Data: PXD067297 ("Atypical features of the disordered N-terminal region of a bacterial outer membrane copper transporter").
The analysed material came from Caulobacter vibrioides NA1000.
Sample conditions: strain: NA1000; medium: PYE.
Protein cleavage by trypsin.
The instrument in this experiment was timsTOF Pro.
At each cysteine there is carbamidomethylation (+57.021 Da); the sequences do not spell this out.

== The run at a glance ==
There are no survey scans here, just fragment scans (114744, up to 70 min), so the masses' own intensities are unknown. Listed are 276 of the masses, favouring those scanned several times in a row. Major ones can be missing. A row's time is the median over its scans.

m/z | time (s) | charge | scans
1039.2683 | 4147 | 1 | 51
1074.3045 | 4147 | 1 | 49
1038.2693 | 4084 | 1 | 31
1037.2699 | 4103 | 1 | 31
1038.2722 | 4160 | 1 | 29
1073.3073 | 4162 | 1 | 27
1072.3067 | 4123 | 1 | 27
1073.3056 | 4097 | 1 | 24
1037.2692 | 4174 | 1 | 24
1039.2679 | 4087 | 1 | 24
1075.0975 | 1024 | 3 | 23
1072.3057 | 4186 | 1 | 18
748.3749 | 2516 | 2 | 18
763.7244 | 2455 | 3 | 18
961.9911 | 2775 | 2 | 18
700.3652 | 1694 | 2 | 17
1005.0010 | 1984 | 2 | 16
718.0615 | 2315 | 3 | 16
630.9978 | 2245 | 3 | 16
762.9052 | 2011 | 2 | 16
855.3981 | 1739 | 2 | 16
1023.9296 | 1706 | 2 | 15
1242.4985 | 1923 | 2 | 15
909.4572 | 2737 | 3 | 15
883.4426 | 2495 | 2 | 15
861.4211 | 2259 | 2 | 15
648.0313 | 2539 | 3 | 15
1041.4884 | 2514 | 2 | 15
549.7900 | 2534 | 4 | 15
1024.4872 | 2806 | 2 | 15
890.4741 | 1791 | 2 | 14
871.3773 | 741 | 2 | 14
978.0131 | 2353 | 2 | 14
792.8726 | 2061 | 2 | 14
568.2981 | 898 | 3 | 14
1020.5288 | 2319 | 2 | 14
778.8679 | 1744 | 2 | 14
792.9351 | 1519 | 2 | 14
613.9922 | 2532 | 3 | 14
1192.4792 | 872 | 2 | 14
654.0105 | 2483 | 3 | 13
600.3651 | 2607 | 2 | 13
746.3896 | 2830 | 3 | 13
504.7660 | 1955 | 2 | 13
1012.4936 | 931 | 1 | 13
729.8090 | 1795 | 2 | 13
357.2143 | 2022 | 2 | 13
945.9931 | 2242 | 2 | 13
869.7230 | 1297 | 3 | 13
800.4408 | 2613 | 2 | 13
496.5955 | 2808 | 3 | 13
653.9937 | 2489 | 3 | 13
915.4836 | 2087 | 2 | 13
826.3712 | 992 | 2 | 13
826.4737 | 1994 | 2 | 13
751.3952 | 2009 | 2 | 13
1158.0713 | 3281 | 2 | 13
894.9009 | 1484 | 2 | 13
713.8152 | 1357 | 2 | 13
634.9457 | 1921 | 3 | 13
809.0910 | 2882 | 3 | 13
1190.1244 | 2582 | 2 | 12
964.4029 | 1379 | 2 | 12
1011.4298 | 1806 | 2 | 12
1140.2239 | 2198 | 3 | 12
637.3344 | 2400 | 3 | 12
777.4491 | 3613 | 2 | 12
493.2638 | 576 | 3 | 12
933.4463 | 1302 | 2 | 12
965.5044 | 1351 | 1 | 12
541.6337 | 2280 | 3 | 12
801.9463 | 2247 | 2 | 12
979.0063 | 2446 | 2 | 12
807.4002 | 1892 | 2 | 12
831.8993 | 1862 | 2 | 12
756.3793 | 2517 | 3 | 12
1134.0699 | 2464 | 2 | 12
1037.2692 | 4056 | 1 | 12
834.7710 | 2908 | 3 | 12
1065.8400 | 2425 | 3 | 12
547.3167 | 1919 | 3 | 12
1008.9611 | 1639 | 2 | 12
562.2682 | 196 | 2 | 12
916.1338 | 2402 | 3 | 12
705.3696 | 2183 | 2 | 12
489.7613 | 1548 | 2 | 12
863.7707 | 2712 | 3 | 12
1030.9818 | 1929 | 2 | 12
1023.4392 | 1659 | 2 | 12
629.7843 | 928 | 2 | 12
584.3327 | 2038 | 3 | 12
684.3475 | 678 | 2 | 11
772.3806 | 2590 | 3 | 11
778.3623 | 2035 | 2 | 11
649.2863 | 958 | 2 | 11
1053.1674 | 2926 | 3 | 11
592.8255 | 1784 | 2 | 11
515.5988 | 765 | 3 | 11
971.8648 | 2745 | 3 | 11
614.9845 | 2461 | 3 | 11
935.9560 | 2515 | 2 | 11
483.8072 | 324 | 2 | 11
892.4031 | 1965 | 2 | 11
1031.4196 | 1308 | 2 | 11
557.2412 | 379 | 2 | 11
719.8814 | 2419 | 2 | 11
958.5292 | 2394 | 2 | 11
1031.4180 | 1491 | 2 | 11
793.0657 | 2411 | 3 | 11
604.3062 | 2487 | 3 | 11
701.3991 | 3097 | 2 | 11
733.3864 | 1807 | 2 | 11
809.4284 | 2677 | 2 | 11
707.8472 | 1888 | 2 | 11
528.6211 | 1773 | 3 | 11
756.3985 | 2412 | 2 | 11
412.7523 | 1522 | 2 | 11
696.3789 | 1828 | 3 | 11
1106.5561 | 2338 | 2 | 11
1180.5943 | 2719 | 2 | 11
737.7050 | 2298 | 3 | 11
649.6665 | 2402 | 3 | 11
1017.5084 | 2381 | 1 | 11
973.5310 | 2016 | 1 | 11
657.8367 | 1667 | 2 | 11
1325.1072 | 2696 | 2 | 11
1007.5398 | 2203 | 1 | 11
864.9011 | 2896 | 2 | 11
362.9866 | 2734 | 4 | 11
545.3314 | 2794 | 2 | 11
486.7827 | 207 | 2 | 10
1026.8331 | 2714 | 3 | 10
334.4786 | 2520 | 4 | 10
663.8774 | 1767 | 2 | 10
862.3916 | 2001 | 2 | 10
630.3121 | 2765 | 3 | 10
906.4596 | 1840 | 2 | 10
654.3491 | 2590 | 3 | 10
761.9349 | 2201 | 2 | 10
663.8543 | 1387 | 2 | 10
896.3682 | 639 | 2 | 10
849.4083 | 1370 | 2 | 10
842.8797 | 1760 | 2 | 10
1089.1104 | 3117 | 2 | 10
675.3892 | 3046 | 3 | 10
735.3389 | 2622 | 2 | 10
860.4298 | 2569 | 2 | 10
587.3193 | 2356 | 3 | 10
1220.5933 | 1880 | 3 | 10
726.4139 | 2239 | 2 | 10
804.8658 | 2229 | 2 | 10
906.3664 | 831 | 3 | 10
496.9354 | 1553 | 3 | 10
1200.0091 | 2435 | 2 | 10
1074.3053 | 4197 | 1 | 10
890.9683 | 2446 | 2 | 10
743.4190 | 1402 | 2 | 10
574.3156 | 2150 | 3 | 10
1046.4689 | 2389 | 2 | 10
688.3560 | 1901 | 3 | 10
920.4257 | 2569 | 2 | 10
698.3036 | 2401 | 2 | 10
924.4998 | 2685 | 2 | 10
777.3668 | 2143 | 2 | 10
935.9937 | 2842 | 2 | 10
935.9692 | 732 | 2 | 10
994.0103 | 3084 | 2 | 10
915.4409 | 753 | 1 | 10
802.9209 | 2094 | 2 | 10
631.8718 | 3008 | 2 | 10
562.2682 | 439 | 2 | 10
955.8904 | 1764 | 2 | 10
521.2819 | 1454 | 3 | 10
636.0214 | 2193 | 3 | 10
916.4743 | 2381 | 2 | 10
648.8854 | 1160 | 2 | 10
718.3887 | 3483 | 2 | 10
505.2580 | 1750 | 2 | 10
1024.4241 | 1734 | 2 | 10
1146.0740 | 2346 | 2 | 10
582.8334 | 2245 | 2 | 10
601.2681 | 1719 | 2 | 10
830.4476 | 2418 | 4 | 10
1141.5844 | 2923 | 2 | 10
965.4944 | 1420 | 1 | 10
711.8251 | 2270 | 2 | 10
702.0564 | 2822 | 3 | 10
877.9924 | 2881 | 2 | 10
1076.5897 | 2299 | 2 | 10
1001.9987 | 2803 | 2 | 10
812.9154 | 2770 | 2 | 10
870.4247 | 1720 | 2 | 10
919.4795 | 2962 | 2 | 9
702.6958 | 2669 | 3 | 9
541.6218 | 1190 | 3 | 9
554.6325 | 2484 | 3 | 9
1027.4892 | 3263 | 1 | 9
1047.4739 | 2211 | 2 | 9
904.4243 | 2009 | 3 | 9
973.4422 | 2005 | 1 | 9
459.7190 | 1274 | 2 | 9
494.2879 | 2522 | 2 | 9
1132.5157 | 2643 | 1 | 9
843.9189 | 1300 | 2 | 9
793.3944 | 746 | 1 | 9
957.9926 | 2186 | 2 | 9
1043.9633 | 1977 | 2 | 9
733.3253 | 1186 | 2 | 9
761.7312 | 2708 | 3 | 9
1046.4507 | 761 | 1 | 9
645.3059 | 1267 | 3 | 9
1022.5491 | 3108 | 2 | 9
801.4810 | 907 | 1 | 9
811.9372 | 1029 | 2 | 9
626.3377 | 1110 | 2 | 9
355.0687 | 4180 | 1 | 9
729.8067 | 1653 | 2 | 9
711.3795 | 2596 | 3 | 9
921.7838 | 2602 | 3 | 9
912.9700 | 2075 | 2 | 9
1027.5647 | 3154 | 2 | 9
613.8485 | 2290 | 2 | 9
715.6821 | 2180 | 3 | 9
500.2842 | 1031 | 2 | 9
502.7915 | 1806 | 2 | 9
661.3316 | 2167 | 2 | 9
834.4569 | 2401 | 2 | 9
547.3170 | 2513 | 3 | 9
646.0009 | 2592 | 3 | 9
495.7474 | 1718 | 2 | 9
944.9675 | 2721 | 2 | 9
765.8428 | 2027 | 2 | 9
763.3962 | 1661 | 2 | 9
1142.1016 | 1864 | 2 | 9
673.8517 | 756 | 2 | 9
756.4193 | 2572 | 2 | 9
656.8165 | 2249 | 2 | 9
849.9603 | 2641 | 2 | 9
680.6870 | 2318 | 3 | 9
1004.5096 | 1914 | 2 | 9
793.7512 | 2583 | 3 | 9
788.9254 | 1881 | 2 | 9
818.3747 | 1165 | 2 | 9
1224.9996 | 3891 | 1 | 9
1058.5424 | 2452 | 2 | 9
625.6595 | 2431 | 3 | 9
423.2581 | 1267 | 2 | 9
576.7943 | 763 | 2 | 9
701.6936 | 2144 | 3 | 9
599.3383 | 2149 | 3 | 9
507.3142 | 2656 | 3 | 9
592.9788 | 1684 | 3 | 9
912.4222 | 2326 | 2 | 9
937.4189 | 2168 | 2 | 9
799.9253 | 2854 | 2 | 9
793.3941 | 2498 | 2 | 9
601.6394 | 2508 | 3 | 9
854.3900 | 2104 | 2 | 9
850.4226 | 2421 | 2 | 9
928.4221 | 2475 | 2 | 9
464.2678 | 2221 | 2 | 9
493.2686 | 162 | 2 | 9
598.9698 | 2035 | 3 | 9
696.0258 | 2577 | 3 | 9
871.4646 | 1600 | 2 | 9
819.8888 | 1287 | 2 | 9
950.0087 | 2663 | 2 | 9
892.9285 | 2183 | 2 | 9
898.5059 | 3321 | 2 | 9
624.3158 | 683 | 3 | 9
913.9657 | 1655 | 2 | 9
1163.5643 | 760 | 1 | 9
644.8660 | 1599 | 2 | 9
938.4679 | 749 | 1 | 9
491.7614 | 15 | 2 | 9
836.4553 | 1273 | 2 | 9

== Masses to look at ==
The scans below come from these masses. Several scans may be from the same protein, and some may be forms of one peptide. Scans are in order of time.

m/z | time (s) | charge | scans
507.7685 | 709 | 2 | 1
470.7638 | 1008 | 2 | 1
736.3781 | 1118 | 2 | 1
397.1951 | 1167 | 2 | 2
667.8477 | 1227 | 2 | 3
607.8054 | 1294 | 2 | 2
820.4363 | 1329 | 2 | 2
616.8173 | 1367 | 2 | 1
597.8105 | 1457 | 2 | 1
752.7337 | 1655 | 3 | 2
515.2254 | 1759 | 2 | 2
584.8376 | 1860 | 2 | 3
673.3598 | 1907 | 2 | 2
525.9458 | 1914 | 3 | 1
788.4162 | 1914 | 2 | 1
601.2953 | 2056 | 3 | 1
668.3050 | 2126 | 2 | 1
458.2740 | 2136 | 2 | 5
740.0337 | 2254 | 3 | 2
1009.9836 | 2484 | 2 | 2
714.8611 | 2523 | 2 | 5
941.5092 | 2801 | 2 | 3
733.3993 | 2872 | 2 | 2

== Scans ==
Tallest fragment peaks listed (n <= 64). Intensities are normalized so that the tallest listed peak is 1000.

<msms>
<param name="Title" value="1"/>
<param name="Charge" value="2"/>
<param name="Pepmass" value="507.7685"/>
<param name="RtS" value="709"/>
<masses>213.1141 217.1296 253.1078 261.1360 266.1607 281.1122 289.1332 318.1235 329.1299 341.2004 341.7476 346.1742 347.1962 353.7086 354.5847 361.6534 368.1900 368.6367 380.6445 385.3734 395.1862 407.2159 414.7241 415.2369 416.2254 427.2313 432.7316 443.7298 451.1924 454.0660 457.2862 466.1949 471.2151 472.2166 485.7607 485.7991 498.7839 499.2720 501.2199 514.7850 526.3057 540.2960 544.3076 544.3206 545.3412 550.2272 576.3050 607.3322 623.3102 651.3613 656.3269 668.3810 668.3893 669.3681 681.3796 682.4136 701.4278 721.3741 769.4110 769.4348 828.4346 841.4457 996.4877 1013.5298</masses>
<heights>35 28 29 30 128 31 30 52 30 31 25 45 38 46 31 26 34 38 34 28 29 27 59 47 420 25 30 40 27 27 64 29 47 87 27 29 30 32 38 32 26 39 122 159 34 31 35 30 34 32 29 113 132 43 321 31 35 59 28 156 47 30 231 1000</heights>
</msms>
Marked peaks: 416.2254 y4, 544.3206 y5 +K, 681.3796 y6 +H, 414.7241 y7++ +F, 471.2151 b3 +WFH, 526.3057 y5-H2O
Proposed peptide: WFHKPSGR (confident)
From: GT1-family glycosyltransferase (CCNA_03455, A0A0H3CEZ7)

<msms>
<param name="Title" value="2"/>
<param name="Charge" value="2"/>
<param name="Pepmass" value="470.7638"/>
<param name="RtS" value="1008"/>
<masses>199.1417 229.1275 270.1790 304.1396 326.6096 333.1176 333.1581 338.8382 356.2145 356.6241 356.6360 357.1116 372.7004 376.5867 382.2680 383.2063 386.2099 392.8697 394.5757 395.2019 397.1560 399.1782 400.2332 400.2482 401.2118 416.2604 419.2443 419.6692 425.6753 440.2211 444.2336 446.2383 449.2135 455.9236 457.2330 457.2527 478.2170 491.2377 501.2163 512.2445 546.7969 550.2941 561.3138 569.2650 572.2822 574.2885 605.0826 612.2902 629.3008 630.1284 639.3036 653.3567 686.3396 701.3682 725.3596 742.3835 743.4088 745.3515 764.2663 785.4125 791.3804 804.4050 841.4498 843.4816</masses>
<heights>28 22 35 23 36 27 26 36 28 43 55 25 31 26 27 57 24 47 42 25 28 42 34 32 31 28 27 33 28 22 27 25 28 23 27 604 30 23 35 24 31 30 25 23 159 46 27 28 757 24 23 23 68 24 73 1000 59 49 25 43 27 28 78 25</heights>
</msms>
Marked peaks: 400.2332 y3 +PQR, 457.2527 y4 +G, 229.1275 y4++, 572.2822 y5 +D, 629.3008 y6 +G, 742.3835 y7 +I, 841.4498 y8 +V, 199.1417 b2 +VV, 383.2063 y3-NH3, 440.2211 y4-NH3, 725.3596 y7-NH3, 270.1790 VIG internal
Proposed peptide: VVIGDGPQR (confident)
From: GT1-family glycosyltransferase (CCNA_03455, A0A0H3CEZ7)

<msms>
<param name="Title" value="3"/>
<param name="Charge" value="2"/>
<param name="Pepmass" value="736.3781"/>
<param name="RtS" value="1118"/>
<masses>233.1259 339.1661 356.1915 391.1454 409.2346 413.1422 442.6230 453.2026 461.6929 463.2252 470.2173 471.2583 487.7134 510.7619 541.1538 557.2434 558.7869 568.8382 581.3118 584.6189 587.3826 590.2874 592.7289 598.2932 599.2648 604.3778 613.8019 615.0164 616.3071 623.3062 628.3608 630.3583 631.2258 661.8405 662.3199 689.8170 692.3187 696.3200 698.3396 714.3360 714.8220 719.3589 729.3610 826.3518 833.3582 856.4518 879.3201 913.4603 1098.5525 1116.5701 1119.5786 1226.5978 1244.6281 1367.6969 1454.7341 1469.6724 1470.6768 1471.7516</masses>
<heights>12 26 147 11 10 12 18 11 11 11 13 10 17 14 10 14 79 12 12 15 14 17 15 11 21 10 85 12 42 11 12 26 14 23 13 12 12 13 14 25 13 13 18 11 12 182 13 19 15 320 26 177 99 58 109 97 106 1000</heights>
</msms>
Marked peaks: 630.3583 y5, 856.4518 y7 +PE, 1116.5701 y9 +PY, 558.7869 y9++, 1244.6281 y10 +Q, 356.1915 b3 +NLQ, 616.3071 b5 +PY, 1098.5525 y9-H2O, 339.1661 b3-NH3, 598.2932 b5-H2O, 590.2874 b10-NH3++, 1471.7516 parent
Proposed peptide: NLQPYPEPEKTR (fairly confident)
From: GT1-family glycosyltransferase (CCNA_03455, A0A0H3CEZ7)

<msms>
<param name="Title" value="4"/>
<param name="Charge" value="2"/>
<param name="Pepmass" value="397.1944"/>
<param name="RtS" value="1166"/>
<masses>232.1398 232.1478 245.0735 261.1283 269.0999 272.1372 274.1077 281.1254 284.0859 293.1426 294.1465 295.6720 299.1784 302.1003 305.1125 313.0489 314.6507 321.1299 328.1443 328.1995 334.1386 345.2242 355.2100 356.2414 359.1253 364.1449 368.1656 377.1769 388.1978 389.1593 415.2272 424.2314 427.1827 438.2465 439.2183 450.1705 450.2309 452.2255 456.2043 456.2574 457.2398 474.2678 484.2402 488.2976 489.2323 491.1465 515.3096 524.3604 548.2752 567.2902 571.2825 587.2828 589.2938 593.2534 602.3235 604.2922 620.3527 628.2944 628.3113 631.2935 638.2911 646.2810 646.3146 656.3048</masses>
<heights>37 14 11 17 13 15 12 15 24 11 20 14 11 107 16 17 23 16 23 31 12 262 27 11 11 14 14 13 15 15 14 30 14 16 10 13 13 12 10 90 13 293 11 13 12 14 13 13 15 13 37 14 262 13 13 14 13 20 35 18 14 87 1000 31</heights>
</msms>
Marked peaks: 232.1398 y2 +GR, 345.2242 y3 +L, 474.2678 y4 +E, 589.2938 y5 +D, 646.3146 y6 +G, 328.1995 y3-NH3, 456.2574 y4-H2O, 457.2398 y4-NH3, 571.2825 y5-H2O, 284.0859 GDE-H2O internal, 302.1003 GDE internal
Proposed peptide: FGDELGR (confident)
From: GT1-family glycosyltransferase (CCNA_03455, A0A0H3CEZ7)

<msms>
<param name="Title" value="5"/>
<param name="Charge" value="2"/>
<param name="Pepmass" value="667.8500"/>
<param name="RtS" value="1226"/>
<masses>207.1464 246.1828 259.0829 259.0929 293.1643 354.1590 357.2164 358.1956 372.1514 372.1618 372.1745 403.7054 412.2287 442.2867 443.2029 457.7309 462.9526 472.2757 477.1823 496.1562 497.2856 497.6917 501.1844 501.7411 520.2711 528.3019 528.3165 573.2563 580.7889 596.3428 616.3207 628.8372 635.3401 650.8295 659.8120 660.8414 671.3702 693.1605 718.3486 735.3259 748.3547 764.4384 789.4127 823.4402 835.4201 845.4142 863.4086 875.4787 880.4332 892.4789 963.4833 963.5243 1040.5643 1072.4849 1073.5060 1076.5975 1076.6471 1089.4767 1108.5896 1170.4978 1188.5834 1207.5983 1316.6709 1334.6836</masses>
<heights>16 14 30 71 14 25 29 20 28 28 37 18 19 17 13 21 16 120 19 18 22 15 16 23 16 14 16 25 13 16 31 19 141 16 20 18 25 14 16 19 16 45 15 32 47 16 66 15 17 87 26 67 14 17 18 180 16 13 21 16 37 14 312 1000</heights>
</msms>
Marked peaks: 246.1828 y2 +VK, 472.2757 y4 +PE, 635.3401 y5 +Y, 892.4789 y7 +EK, 963.5243 y8 +A, 1076.5975 y9 +L, 259.0929 b2 +EE, 372.1745 b3 +L, 863.4086 b7, 1188.5834 b10 +PEV, 357.2164 y3-H2O, 358.1956 y3-NH3, 354.1590 b3-H2O, 845.4142 b7-H2O, 1072.4849 b9-NH3, 835.4201 a7, 1334.6836 parent
Proposed peptide: EELAEKYPEVK (fairly confident)
From: GT1-family glycosyltransferase (CCNA_03455, A0A0H3CEZ7)

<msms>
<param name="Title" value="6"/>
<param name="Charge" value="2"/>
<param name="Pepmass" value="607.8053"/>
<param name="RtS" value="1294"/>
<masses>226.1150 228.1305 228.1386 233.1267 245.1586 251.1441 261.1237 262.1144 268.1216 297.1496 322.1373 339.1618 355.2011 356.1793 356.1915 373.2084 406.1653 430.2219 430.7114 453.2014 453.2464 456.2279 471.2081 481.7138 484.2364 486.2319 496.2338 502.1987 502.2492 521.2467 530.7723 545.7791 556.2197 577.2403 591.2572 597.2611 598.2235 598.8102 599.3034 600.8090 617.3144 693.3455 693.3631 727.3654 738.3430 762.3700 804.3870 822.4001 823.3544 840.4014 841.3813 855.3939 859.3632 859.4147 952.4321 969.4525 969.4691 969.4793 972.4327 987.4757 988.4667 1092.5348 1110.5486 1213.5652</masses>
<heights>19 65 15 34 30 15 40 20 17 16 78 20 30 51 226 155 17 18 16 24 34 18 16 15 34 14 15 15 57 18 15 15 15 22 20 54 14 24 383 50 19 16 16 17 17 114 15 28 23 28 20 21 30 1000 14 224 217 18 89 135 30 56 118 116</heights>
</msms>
Relative to scan 3, this peptide measures about 257.15 Da lighter. Recurring here: that scan's b3. Shifted by that mass: that scan's y5 to 373.2084 (y3 here), y7 to 599.3034 (y5 here), y9 to 859.4147 (y7 here), y10 to 987.4757 (y8 here).
Marked peaks: 373.2084 y3 +PEK, 502.2492 y4 +E, 599.3034 y5 +P, 762.3700 y6 +Y, 859.4147 y7 +P, 987.4757 y8 +Q, 228.1305 b2 +NL, 356.1915 b3 +Q, 453.2464 b4 +P, 355.2011 y3-H2O, 356.1793 y3-NH3, 484.2364 y4-H2O, 969.4691 y8-H2O, 339.1618 b3-NH3, 598.8102 parent-H2O++, 233.1267 PY-CO internal, 261.1237 PY internal, 486.2319 QPYP internal
Proposed peptide: NLQPYPEPEK (confident)
From: GT1-family glycosyltransferase (CCNA_03455, A0A0H3CEZ7)

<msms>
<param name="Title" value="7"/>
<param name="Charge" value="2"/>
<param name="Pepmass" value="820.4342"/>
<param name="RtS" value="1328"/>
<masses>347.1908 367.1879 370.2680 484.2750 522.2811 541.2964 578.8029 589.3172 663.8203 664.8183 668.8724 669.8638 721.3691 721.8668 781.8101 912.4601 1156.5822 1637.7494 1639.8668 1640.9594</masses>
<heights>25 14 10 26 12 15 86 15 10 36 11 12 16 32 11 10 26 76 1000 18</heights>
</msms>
Marked peaks: 347.1908 y3 +AEK, 589.3172 y5 +EL, 1156.5822 y10, 578.8029 y10++, 664.8183 y12++ +GD, 721.3691 y13++ +I, 484.2750 b5, 541.2964 b6 +G, 1639.8668 parent
Proposed peptide: VVIGDGPQREELAEK (fairly confident)
From: GT1-family glycosyltransferase (CCNA_03455, A0A0H3CEZ7)

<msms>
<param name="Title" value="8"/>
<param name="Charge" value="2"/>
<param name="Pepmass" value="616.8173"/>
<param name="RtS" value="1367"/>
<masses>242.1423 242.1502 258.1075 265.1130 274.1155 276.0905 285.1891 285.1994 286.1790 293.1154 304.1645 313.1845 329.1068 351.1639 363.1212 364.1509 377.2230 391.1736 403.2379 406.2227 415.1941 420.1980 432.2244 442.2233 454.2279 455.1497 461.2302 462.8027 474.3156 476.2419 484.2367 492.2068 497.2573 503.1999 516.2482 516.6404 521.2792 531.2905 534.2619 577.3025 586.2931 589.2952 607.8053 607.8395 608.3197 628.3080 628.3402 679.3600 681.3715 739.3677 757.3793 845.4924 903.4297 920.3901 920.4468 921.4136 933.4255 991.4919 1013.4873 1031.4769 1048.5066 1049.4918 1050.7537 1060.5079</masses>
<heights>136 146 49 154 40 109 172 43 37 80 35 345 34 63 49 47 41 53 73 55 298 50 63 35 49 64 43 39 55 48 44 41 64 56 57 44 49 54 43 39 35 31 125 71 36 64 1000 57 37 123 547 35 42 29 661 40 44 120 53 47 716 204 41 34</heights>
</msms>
Marked peaks: 304.1645 y2 +ER, 432.2244 y3 +Q, 531.2905 y4 +V, 628.3402 y5 +P, 757.3793 y6 +E, 920.4468 y7 +Y, 991.4919 y8 +A, 1048.5066 y9 +G, 242.1502 b3 +AIG, 313.1845 b4 +A, 476.2419 b5 +Y, 415.1941 y3-NH3, 739.3677 y6-H2O, 903.4297 y7-NH3, 1031.4769 y9-NH3, 516.2482 y9-NH3++, 607.8053 parent-H2O++, 258.1075 QE internal, 293.1154 YE internal, 364.1509 AYE internal, 454.2279 EPVQ internal
Proposed peptide: AIGAYEPVQER (confident)
From: GT1-family glycosyltransferase (CCNA_03455, A0A0H3CEZ7)

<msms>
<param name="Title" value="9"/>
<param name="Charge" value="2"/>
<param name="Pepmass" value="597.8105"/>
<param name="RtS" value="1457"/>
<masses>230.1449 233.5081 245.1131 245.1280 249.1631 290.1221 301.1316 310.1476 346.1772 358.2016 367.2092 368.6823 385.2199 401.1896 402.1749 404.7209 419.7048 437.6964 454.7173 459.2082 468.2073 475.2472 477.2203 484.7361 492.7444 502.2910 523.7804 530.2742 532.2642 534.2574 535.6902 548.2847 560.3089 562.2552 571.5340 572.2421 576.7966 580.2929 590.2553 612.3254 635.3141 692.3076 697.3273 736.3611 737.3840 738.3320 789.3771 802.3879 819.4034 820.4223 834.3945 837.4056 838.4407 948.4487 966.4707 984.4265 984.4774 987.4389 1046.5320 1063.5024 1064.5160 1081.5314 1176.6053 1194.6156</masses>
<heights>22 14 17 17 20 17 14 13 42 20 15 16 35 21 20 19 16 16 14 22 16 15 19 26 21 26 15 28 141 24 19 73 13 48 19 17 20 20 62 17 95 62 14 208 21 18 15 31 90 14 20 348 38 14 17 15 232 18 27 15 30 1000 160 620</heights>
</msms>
Marked peaks: 385.2199 y3 +HTK, 548.2847 y4 +Y, 635.3141 y5 +S, 736.3611 y6 +T, 368.6823 y6++, 837.4056 y7 +T, 984.4774 y8 +F, 492.7444 y8++, 1081.5314 y9 +P, 560.3089 b5, 367.2092 y3-H2O, 530.2742 y4-H2O, 819.4034 y7-H2O, 966.4707 y8-H2O, 1064.5160 y9-NH3, 532.2642 y9-H2O++, 1194.6156 parent, 245.1280 PF internal, 301.1316 YH internal, 346.1772 PFT internal, 402.1749 YHT internal, 534.2574 PFTTS internal
Proposed peptide: LPFTTSYHTK (confident)
From: GT1-family glycosyltransferase (CCNA_03455, A0A0H3CEZ7)

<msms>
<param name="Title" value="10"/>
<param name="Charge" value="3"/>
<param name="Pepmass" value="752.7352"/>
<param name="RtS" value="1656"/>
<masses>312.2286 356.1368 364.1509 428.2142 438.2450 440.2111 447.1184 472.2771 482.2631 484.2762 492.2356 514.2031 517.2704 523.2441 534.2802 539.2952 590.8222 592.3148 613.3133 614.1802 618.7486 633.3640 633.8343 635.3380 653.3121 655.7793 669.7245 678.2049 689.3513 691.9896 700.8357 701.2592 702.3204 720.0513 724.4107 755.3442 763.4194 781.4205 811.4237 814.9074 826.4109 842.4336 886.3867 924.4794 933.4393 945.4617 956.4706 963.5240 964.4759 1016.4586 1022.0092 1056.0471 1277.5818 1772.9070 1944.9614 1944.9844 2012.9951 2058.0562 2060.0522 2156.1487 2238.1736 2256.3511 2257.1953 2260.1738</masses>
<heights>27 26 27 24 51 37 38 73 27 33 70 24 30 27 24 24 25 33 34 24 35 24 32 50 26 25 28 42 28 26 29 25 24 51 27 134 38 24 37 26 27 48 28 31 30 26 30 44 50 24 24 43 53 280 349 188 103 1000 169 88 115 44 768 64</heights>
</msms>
Compared with scan 7, this peptide measures about 616.33 Da heavier. Recurring here: scan 7's b5. Shifted by that mass: that scan's y3 to 963.5240 (y8 here), y10 to 1772.9070 (y15 here).
Marked peaks: 472.2771 y4, 635.3380 y5 +Y, 963.5240 y8 +AEK, 482.2631 y8++, 1772.9070 y15, 1944.9614 y17 +GD, 2058.0562 y18 +I, 312.2286 b3 +VVI, 484.2762 b5 +GD, 811.4237 b15++, 964.4759 y17-NH3++, 517.2704 b10-H2O++
Proposed peptide: VVIGDGPQREELAEKYPEVK (fairly confident)
From: GT1-family glycosyltransferase (CCNA_03455, A0A0H3CEZ7)

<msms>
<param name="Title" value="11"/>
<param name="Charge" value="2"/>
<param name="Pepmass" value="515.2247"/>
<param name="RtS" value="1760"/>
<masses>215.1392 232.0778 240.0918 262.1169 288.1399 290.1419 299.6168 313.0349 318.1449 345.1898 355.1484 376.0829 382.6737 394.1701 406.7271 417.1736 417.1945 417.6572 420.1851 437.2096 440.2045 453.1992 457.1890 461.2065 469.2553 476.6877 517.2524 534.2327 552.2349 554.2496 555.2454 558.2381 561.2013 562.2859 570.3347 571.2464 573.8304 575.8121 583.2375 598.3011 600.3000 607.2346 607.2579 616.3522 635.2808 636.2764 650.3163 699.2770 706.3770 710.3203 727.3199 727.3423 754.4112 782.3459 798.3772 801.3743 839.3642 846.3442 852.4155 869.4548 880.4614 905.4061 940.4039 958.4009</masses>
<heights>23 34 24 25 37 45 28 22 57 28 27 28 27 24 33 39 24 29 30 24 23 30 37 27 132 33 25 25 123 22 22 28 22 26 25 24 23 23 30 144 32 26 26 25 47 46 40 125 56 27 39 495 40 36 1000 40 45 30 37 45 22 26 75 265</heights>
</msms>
Marked peaks: 469.2553 y3 +FFR, 598.3011 y4 +E, 727.3423 y5 +E, 798.3772 y6 +A, 958.4009 y7 +C, 232.0778 b2 +AC, 561.2013 b5 +AEE, 710.3203 y5-NH3, 940.4039 y7-H2O
Proposed peptide: ACAEEFFR (confident)
From: GT1-family glycosyltransferase (CCNA_03455, A0A0H3CEZ7)

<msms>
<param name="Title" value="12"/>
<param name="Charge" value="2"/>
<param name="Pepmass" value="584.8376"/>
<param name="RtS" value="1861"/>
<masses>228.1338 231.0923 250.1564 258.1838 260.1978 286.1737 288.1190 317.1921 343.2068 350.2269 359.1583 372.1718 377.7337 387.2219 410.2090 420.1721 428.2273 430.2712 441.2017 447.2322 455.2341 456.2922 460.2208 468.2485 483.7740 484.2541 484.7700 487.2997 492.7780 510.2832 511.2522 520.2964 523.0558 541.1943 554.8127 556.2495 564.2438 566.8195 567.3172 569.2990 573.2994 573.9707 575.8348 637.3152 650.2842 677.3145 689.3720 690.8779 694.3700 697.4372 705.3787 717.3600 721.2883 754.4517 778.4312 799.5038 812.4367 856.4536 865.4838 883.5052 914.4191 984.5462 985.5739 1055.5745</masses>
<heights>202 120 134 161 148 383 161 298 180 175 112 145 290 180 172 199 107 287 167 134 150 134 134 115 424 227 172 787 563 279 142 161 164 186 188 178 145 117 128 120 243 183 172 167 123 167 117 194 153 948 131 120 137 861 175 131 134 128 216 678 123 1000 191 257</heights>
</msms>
Marked peaks: 317.1921 y3 +AAR, 430.2712 y4 +L, 487.2997 y5 +G, 697.4372 y7 +PI, 754.4517 y8 +G, 377.7337 y8++, 883.5052 y9 +E, 984.5462 y10 +T, 492.7780 y10++, 1055.5745 y11 +A, 286.1737 b3 +IAT, 569.2990 b6 +EGP, 865.4838 y9-H2O, 483.7740 y10-H2O++, 258.1838 a3, 575.8348 parent-H2O++, 288.1190 TEG internal, 359.1583 ATEG internal
Proposed peptide: IATEGPIGLAAR (confident)
From: GT1-family glycosyltransferase (CCNA_03455, A0A0H3CEZ7)

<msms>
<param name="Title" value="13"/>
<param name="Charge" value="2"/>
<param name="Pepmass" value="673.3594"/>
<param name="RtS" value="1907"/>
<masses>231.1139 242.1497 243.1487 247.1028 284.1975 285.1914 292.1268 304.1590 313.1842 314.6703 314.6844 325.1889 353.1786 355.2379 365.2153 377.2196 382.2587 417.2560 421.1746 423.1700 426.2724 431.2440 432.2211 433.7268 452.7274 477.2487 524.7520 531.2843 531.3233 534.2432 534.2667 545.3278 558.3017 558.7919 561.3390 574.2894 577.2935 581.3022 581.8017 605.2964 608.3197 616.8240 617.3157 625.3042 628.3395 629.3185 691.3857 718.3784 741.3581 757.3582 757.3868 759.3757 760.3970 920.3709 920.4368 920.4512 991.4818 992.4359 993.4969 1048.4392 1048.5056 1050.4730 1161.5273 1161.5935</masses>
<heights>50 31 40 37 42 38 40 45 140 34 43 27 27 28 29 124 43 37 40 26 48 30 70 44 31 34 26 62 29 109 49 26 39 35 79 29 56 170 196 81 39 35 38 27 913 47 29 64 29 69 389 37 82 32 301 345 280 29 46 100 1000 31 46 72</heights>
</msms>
Relative to scan 8, the neutral mass is about 113.08 Da heavier. The peaks in common include that scan's y2, y3, y4, y5, y6, y7, y8 and y9. Moved by the same mass: that scan's b3 to 355.2379 (b4 here), b4 to 426.2724 (b5 here).
Marked peaks: 304.1590 y2 +ER, 432.2211 y3 +Q, 531.2843 y4 +V, 628.3395 y5 +P, 757.3868 y6 +E, 920.4512 y7 +Y, 991.4818 y8 +A, 1048.5056 y9 +G, 524.7520 y9++, 1161.5935 y10 +I, 581.3022 y10++, 616.8240 y11++ +A, 355.2379 b4, 426.2724 b5 +A, 718.3784 b7 +YE, 242.1497 AIG internal, 325.1889 PVQ internal, 421.1746 GAYE internal, 581.8017 y10++ iso1
Proposed peptide: LAIGAYEPVQER (confident)
From: GT1-family glycosyltransferase (CCNA_03455, A0A0H3CEZ7)

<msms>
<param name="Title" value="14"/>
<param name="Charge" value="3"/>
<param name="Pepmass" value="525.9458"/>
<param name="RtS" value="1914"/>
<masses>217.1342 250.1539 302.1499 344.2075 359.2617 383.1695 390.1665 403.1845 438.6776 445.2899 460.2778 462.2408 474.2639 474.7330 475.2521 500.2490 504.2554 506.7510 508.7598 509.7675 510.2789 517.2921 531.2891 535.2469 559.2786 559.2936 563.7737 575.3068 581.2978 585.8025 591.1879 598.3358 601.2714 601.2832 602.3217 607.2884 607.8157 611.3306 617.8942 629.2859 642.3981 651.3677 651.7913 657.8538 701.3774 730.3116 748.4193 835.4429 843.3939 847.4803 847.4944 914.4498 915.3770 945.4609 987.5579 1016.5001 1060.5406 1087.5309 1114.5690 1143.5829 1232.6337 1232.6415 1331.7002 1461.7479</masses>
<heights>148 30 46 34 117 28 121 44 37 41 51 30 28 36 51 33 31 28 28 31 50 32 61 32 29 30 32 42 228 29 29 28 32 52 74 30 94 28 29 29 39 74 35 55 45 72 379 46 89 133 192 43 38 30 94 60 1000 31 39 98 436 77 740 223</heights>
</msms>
Marked peaks: 460.2778 y4, 575.3068 y5 +D, 1060.5406 y9, 581.2978 y10++ +T, 1232.6337 y11 +A, 1331.7002 y12 +V, 1143.5829 y10-H2O, 607.8157 y11-H2O++, 217.1342 a2
Proposed peptide: LMVATPTMRDELAK (fairly confident)
From: GT1-family glycosyltransferase (CCNA_03455, A0A0H3CEZ7)

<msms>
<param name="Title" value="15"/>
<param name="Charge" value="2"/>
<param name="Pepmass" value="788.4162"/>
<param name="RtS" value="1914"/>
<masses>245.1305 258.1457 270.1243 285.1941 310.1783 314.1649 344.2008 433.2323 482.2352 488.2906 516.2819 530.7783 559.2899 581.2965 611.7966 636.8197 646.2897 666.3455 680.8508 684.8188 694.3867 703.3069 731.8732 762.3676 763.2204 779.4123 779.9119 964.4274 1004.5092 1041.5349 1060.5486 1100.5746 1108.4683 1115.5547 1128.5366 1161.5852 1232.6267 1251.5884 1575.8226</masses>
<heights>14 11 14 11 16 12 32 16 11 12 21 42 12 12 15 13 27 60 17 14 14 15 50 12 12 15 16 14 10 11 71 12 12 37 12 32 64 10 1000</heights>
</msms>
The same neutral mass as scan 14, at another charge and at about the same time. Recurring here: that scan's y9, y10++ and y11.
Marked peaks: 1060.5486 y9, 530.7783 y9++, 1161.5852 y10 +T, 581.2965 y10++, 1232.6267 y11 +A, 666.3455 y12++ +V, 731.8732 y13++ +M, 245.1305 b2 +LM, 344.2008 b3 +V, 516.2819 b5 +AT, 488.2906 a5, 779.4123 parent-H2O++, 779.9119 parent-NH3++, 1575.8226 parent
Proposed peptide: LMVATPTMRDELAK (fairly confident)
From: GT1-family glycosyltransferase (CCNA_03455, A0A0H3CEZ7)

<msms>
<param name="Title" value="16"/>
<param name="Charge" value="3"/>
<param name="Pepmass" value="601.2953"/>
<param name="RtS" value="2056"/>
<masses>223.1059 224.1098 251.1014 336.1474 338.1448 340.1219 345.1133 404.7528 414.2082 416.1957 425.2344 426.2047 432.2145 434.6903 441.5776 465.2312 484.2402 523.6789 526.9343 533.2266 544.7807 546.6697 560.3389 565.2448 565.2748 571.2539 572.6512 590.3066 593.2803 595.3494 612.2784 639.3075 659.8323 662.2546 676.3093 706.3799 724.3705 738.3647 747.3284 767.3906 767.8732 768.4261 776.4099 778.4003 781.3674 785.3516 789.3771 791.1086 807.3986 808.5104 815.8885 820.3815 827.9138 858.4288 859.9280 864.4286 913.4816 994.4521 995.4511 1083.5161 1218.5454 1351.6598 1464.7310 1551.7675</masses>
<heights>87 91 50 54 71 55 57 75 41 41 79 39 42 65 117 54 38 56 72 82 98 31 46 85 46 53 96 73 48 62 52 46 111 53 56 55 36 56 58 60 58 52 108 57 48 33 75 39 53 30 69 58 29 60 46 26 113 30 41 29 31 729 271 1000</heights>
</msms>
Marked peaks: 590.3066 y10++, 1351.6598 y12 +GD, 1464.7310 y13 +L, 1551.7675 y14 +S, 251.1014 b2 +SY, 639.3075 y11-NH3++, 767.8732 y14-NH3++, 223.1059 a2
Proposed peptide: SYSLGDGVVSYDDLRR (fairly confident)
From: Lipoprotein (CCNA_02021, A0A0H3CAX4)

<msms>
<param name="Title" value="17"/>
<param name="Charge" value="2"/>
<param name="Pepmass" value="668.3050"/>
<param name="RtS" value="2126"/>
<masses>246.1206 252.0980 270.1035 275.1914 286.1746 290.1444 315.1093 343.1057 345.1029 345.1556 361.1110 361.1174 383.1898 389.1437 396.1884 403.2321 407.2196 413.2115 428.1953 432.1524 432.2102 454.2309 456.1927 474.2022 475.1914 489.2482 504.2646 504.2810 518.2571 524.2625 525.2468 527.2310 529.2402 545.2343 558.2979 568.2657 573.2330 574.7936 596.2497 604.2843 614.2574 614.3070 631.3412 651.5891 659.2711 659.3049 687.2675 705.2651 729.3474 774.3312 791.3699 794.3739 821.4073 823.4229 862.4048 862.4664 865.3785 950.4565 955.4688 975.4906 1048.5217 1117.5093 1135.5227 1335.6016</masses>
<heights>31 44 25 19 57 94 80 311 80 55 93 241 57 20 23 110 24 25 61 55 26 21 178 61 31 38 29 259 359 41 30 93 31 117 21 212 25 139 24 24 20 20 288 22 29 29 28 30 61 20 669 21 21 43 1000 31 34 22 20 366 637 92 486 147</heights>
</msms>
Marked peaks: 290.1444 y2 +DR, 403.2321 y3 +L, 518.2571 y4 +D, 631.3412 y5 +L, 791.3699 y6 +C, 396.1884 y6++, 862.4048 y7 +A, 975.4906 y8 +L, 1135.5227 y9 +C, 568.2657 y9++, 361.1174 b3 +EAC, 474.2022 b4 +L, 545.2343 b5 +A, 705.2651 b6 +C, 614.3070 y5-NH3, 1117.5093 y9-H2O, 343.1057 b3-H2O, 456.1927 b4-H2O, 527.2310 b5-H2O, 687.2675 b6-H2O, 659.3049 parent-H2O++, 1335.6016 parent, 345.1556 ACL internal
Proposed peptide: EACLACLDLDR (confident)
From: GT1-family glycosyltransferase (CCNA_03455, A0A0H3CEZ7)

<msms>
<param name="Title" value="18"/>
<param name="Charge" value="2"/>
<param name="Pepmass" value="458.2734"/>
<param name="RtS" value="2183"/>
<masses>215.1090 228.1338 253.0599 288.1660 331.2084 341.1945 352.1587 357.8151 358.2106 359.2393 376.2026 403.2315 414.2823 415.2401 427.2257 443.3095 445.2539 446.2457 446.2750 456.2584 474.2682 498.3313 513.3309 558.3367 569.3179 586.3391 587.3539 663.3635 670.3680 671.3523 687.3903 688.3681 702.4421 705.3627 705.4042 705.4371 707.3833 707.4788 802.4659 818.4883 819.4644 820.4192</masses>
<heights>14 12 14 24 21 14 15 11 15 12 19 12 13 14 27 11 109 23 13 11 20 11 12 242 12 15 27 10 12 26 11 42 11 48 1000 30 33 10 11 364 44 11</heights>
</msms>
Marked peaks: 331.2084 y3 +VGR, 445.2539 y4 +N, 558.3367 y5 +L, 705.4042 y6 +F, 818.4883 y7 +I, 358.2106 b3 +PIF, 228.1338 LN internal, 474.2682 FLNV internal
Proposed peptide: PIFLNVGR (confident)
From: GT1-family glycosyltransferase (CCNA_03455, A0A0H3CEZ7)

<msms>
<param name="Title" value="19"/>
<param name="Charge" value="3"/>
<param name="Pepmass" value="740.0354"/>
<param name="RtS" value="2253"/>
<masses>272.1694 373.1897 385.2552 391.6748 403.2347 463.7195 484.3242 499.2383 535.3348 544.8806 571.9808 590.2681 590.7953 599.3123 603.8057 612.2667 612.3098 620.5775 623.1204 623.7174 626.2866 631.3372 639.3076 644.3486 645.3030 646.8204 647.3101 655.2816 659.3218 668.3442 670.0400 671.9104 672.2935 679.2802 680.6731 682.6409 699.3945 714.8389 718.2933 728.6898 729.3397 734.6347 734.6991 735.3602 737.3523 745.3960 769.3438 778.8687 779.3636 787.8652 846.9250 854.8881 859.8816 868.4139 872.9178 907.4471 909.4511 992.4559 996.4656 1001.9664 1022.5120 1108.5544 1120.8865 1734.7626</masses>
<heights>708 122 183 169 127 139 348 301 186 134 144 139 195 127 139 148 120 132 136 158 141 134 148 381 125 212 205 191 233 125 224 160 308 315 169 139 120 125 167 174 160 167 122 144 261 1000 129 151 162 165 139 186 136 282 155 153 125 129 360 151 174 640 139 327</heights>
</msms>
Marked peaks: 272.1694 y2 +PR, 385.2552 y3 +I, 484.3242 y4 +V, 644.3486 y5 +C, 745.3960 y6 +T, 1022.5120 y8 +NY, 672.2935 b7, 769.3438 b8 +P, 868.4139 b9 +V, 996.4656 b10 +Q, 737.3523 b14++, 787.8652 b15++ +T, 1734.7626 b16 +C, 646.8204 b13-H2O++, 647.3101 b13-NH3++, 778.8687 b15-H2O++, 779.3636 b15-NH3++, 373.1897 CVI internal
Proposed peptide: AKQDGGDPVQLSNYTCVIPR (confident)
From: Lipoprotein (CCNA_02021, A0A0H3CAX4)

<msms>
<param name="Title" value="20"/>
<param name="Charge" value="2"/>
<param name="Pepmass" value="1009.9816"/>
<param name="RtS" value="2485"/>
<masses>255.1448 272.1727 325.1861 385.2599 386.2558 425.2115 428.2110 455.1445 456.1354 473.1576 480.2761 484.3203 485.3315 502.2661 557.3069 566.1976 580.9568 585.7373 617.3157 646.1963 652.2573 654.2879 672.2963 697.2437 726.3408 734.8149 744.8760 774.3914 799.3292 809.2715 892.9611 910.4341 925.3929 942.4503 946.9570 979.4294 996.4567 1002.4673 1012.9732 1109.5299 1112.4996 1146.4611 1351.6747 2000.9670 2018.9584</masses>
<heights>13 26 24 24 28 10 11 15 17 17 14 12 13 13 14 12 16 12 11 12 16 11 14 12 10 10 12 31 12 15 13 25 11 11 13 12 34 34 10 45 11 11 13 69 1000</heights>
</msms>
Against scan 19, the neutral mass is about 199.14 Da lighter. The peaks in common include that scan's y2, y3 and y4. Moved by the same mass: scan 19's b7 to 473.1576 (b5 here).
Marked peaks: 272.1727 y2 +PR, 385.2599 y3 +I, 484.3203 y4 +V, 1109.5299 y9, 473.1576 b5, 910.4341 b9, 255.1448 y2-NH3, 455.1445 b5-H2O, 456.1354 b5-NH3, 652.2573 b7-NH3, 979.4294 b10-H2O, 2018.9584 parent
Proposed peptide: QDGGDPVQLSNYTCVIPR (fairly confident)
From: Lipoprotein (CCNA_02021, A0A0H3CAX4)

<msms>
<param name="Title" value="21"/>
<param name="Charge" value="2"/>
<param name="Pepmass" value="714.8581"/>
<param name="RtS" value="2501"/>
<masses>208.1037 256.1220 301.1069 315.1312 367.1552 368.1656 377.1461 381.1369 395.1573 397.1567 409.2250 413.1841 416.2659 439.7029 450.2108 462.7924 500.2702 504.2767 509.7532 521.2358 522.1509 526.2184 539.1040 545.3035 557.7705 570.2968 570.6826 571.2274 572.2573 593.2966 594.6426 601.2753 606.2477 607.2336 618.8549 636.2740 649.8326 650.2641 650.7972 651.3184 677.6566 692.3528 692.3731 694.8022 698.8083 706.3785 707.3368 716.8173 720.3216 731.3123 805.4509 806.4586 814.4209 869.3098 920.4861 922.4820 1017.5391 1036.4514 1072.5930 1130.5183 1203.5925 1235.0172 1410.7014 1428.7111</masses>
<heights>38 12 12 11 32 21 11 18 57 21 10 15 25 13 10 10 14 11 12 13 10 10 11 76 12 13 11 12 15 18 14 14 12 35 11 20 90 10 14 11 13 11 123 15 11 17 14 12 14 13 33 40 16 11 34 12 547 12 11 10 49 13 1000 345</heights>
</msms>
Marked peaks: 416.2659 y4, 545.3035 y5 +E, 692.3731 y6 +F, 805.4509 y7 +L, 920.4861 y8 +D, 1017.5391 y9 +P, 1203.5925 y11 +GE, 500.2702 y9-H2O++, 593.2966 y11-H2O++, 395.1573 b4-NH3, 606.2477 b6-H2O, 607.2336 b6-NH3, 720.3216 b7-NH3, 1428.7111 parent
Proposed peptide: QPGEPDLFEGLAR (confident)
From: GT1-family glycosyltransferase (CCNA_03455, A0A0H3CEZ7)

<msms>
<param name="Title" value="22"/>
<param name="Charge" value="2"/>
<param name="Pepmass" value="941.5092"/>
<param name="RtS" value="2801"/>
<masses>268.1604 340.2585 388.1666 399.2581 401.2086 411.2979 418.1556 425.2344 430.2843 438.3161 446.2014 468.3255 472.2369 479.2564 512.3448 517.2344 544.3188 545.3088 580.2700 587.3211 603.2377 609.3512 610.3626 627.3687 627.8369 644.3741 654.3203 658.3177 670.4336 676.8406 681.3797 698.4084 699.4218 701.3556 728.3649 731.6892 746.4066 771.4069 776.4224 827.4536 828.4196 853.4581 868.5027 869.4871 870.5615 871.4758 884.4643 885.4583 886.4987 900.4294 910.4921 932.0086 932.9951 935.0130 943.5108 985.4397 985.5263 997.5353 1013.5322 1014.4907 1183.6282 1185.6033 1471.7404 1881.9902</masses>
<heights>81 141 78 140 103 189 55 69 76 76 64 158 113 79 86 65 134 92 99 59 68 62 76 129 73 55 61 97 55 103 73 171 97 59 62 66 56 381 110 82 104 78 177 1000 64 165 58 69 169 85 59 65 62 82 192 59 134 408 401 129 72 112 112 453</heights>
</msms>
Marked peaks: 430.2843 y4, 544.3188 y5 +N, 868.5027 y8 +PQV, 997.5353 y9 +E, 1183.6282 y10 +W, 627.8369 y11++ +A, 884.4643 y16++, 340.2585 b3 +ILL, 411.2979 b4 +A, 512.3448 b5 +T, 627.3687 b6 +D, 698.4084 b7 +A, 1013.5322 b9 +WE, 676.8406 y12-NH3++, 609.3512 b6-H2O, 932.0086 parent-H2O++, 399.2581 LLAT internal
Proposed peptide: ILLATDAWEPQVNGVVR with an M+1 precursor (tentative); alternatively ILLATDAWEPQVN[Deamidated]GVVR (doubtful)
A deamidated peptide is hard to tell from a heavier isotope of the unmodified one.
From: GT1-family glycosyltransferase (CCNA_03455, A0A0H3CEZ7)

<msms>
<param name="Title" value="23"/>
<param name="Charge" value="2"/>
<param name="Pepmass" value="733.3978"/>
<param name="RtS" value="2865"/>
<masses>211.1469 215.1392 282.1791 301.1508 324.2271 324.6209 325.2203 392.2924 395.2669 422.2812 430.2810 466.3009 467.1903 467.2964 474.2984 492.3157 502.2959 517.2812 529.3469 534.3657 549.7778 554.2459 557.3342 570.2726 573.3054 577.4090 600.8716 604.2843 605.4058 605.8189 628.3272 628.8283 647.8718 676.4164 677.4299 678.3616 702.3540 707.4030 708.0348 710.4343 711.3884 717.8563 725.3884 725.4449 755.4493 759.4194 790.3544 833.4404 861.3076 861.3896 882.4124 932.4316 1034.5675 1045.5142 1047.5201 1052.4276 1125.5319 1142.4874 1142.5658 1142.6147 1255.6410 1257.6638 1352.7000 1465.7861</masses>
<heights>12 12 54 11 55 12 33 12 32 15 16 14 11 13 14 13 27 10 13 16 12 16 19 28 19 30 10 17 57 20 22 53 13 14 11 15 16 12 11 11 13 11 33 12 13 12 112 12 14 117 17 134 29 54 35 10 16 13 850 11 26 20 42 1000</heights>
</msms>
Marked peaks: 570.2726 y4, 790.3544 y6 +GY, 861.3896 y7 +A, 932.4316 y8 +A, 1045.5142 y9 +L, 1142.5658 y10 +P, 1255.6410 y11 +L, 628.3272 y11++, 1352.7000 y12 +P, 211.1469 b2 +LP, 324.2271 b3 +L, 534.3657 b5 +PL, 605.4058 b6 +A, 1125.5319 y10-NH3, 1142.6147 b11-H2O, 577.4090 a6, 1465.7861 parent, 282.1791 PLA internal, 395.2669 LPLA internal, 492.3157 PLPLA internal, 573.3054 PLAAGY internal
Proposed peptide: LPLPLAAGYTYMR (confident)
From: GT1-family glycosyltransferase (CCNA_03455, A0A0H3CEZ7)

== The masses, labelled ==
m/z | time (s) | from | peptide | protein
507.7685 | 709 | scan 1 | WFHKPSGR | GT1-family glycosyltransferase (A0A0H3CEZ7)
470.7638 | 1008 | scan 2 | VVIGDGPQR | GT1-family glycosyltransferase (A0A0H3CEZ7)
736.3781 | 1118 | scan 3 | NLQPYPEPEKTR | GT1-family glycosyltransferase (A0A0H3CEZ7)
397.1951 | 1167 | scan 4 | FGDELGR | GT1-family glycosyltransferase (A0A0H3CEZ7)
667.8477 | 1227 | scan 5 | EELAEKYPEVK | GT1-family glycosyltransferase (A0A0H3CEZ7)
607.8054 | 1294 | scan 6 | NLQPYPEPEK | GT1-family glycosyltransferase (A0A0H3CEZ7)
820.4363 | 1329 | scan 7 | VVIGDGPQREELAEK | GT1-family glycosyltransferase (A0A0H3CEZ7)
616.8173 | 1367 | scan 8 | AIGAYEPVQER | GT1-family glycosyltransferase (A0A0H3CEZ7)
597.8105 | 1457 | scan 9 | LPFTTSYHTK | GT1-family glycosyltransferase (A0A0H3CEZ7)
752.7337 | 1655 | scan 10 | VVIGDGPQREELAEKYPEVK | GT1-family glycosyltransferase (A0A0H3CEZ7)
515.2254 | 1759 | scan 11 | ACAEEFFR | GT1-family glycosyltransferase (A0A0H3CEZ7)
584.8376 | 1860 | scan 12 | IATEGPIGLAAR | GT1-family glycosyltransferase (A0A0H3CEZ7)
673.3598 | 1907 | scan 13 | LAIGAYEPVQER | GT1-family glycosyltransferase (A0A0H3CEZ7)
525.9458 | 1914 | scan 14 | LMVATPTMRDELAK | GT1-family glycosyltransferase (A0A0H3CEZ7)
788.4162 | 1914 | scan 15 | LMVATPTMRDELAK | GT1-family glycosyltransferase (A0A0H3CEZ7)
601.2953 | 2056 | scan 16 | SYSLGDGVVSYDDLRR | Lipoprotein (A0A0H3CAX4)
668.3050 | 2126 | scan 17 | EACLACLDLDR | GT1-family glycosyltransferase (A0A0H3CEZ7)
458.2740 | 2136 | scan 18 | PIFLNVGR | GT1-family glycosyltransferase (A0A0H3CEZ7)
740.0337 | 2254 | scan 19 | AKQDGGDPVQLSNYTCVIPR | Lipoprotein (A0A0H3CAX4)
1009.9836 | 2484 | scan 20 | QDGGDPVQLSNYTCVIPR | Lipoprotein (A0A0H3CAX4)
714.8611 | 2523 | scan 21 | QPGEPDLFEGLAR | GT1-family glycosyltransferase (A0A0H3CEZ7)
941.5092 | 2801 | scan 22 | ILLATDAWEPQVNGVVR with an M+1 precursor (uncertain) | GT1-family glycosyltransferase (A0A0H3CEZ7)
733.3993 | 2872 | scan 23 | LPLPLAAGYTYMR | GT1-family glycosyltransferase (A0A0H3CEZ7)

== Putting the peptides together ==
- Scans 1, 2, 3, 4, 5, 6, 7, 8, 9, 10, 11, 12, 13, 14, 15, 17, 18, 21, 22 and 23: 19 peptides of GT1-family glycosyltransferase (CCNA_03455, A0A0H3CEZ7). These scans cover residues 3-19, 56-67, 78-89, 97-106, 115-149, 171-191, 211-230, 236-242, 303-313 and 327-346 of its 363 residues.
- Scans 16, 19 and 20: 3 peptides of Lipoprotein (CCNA_02021, A0A0H3CAX4). These scans cover residues 28-43 and 57-76 of its 79 residues.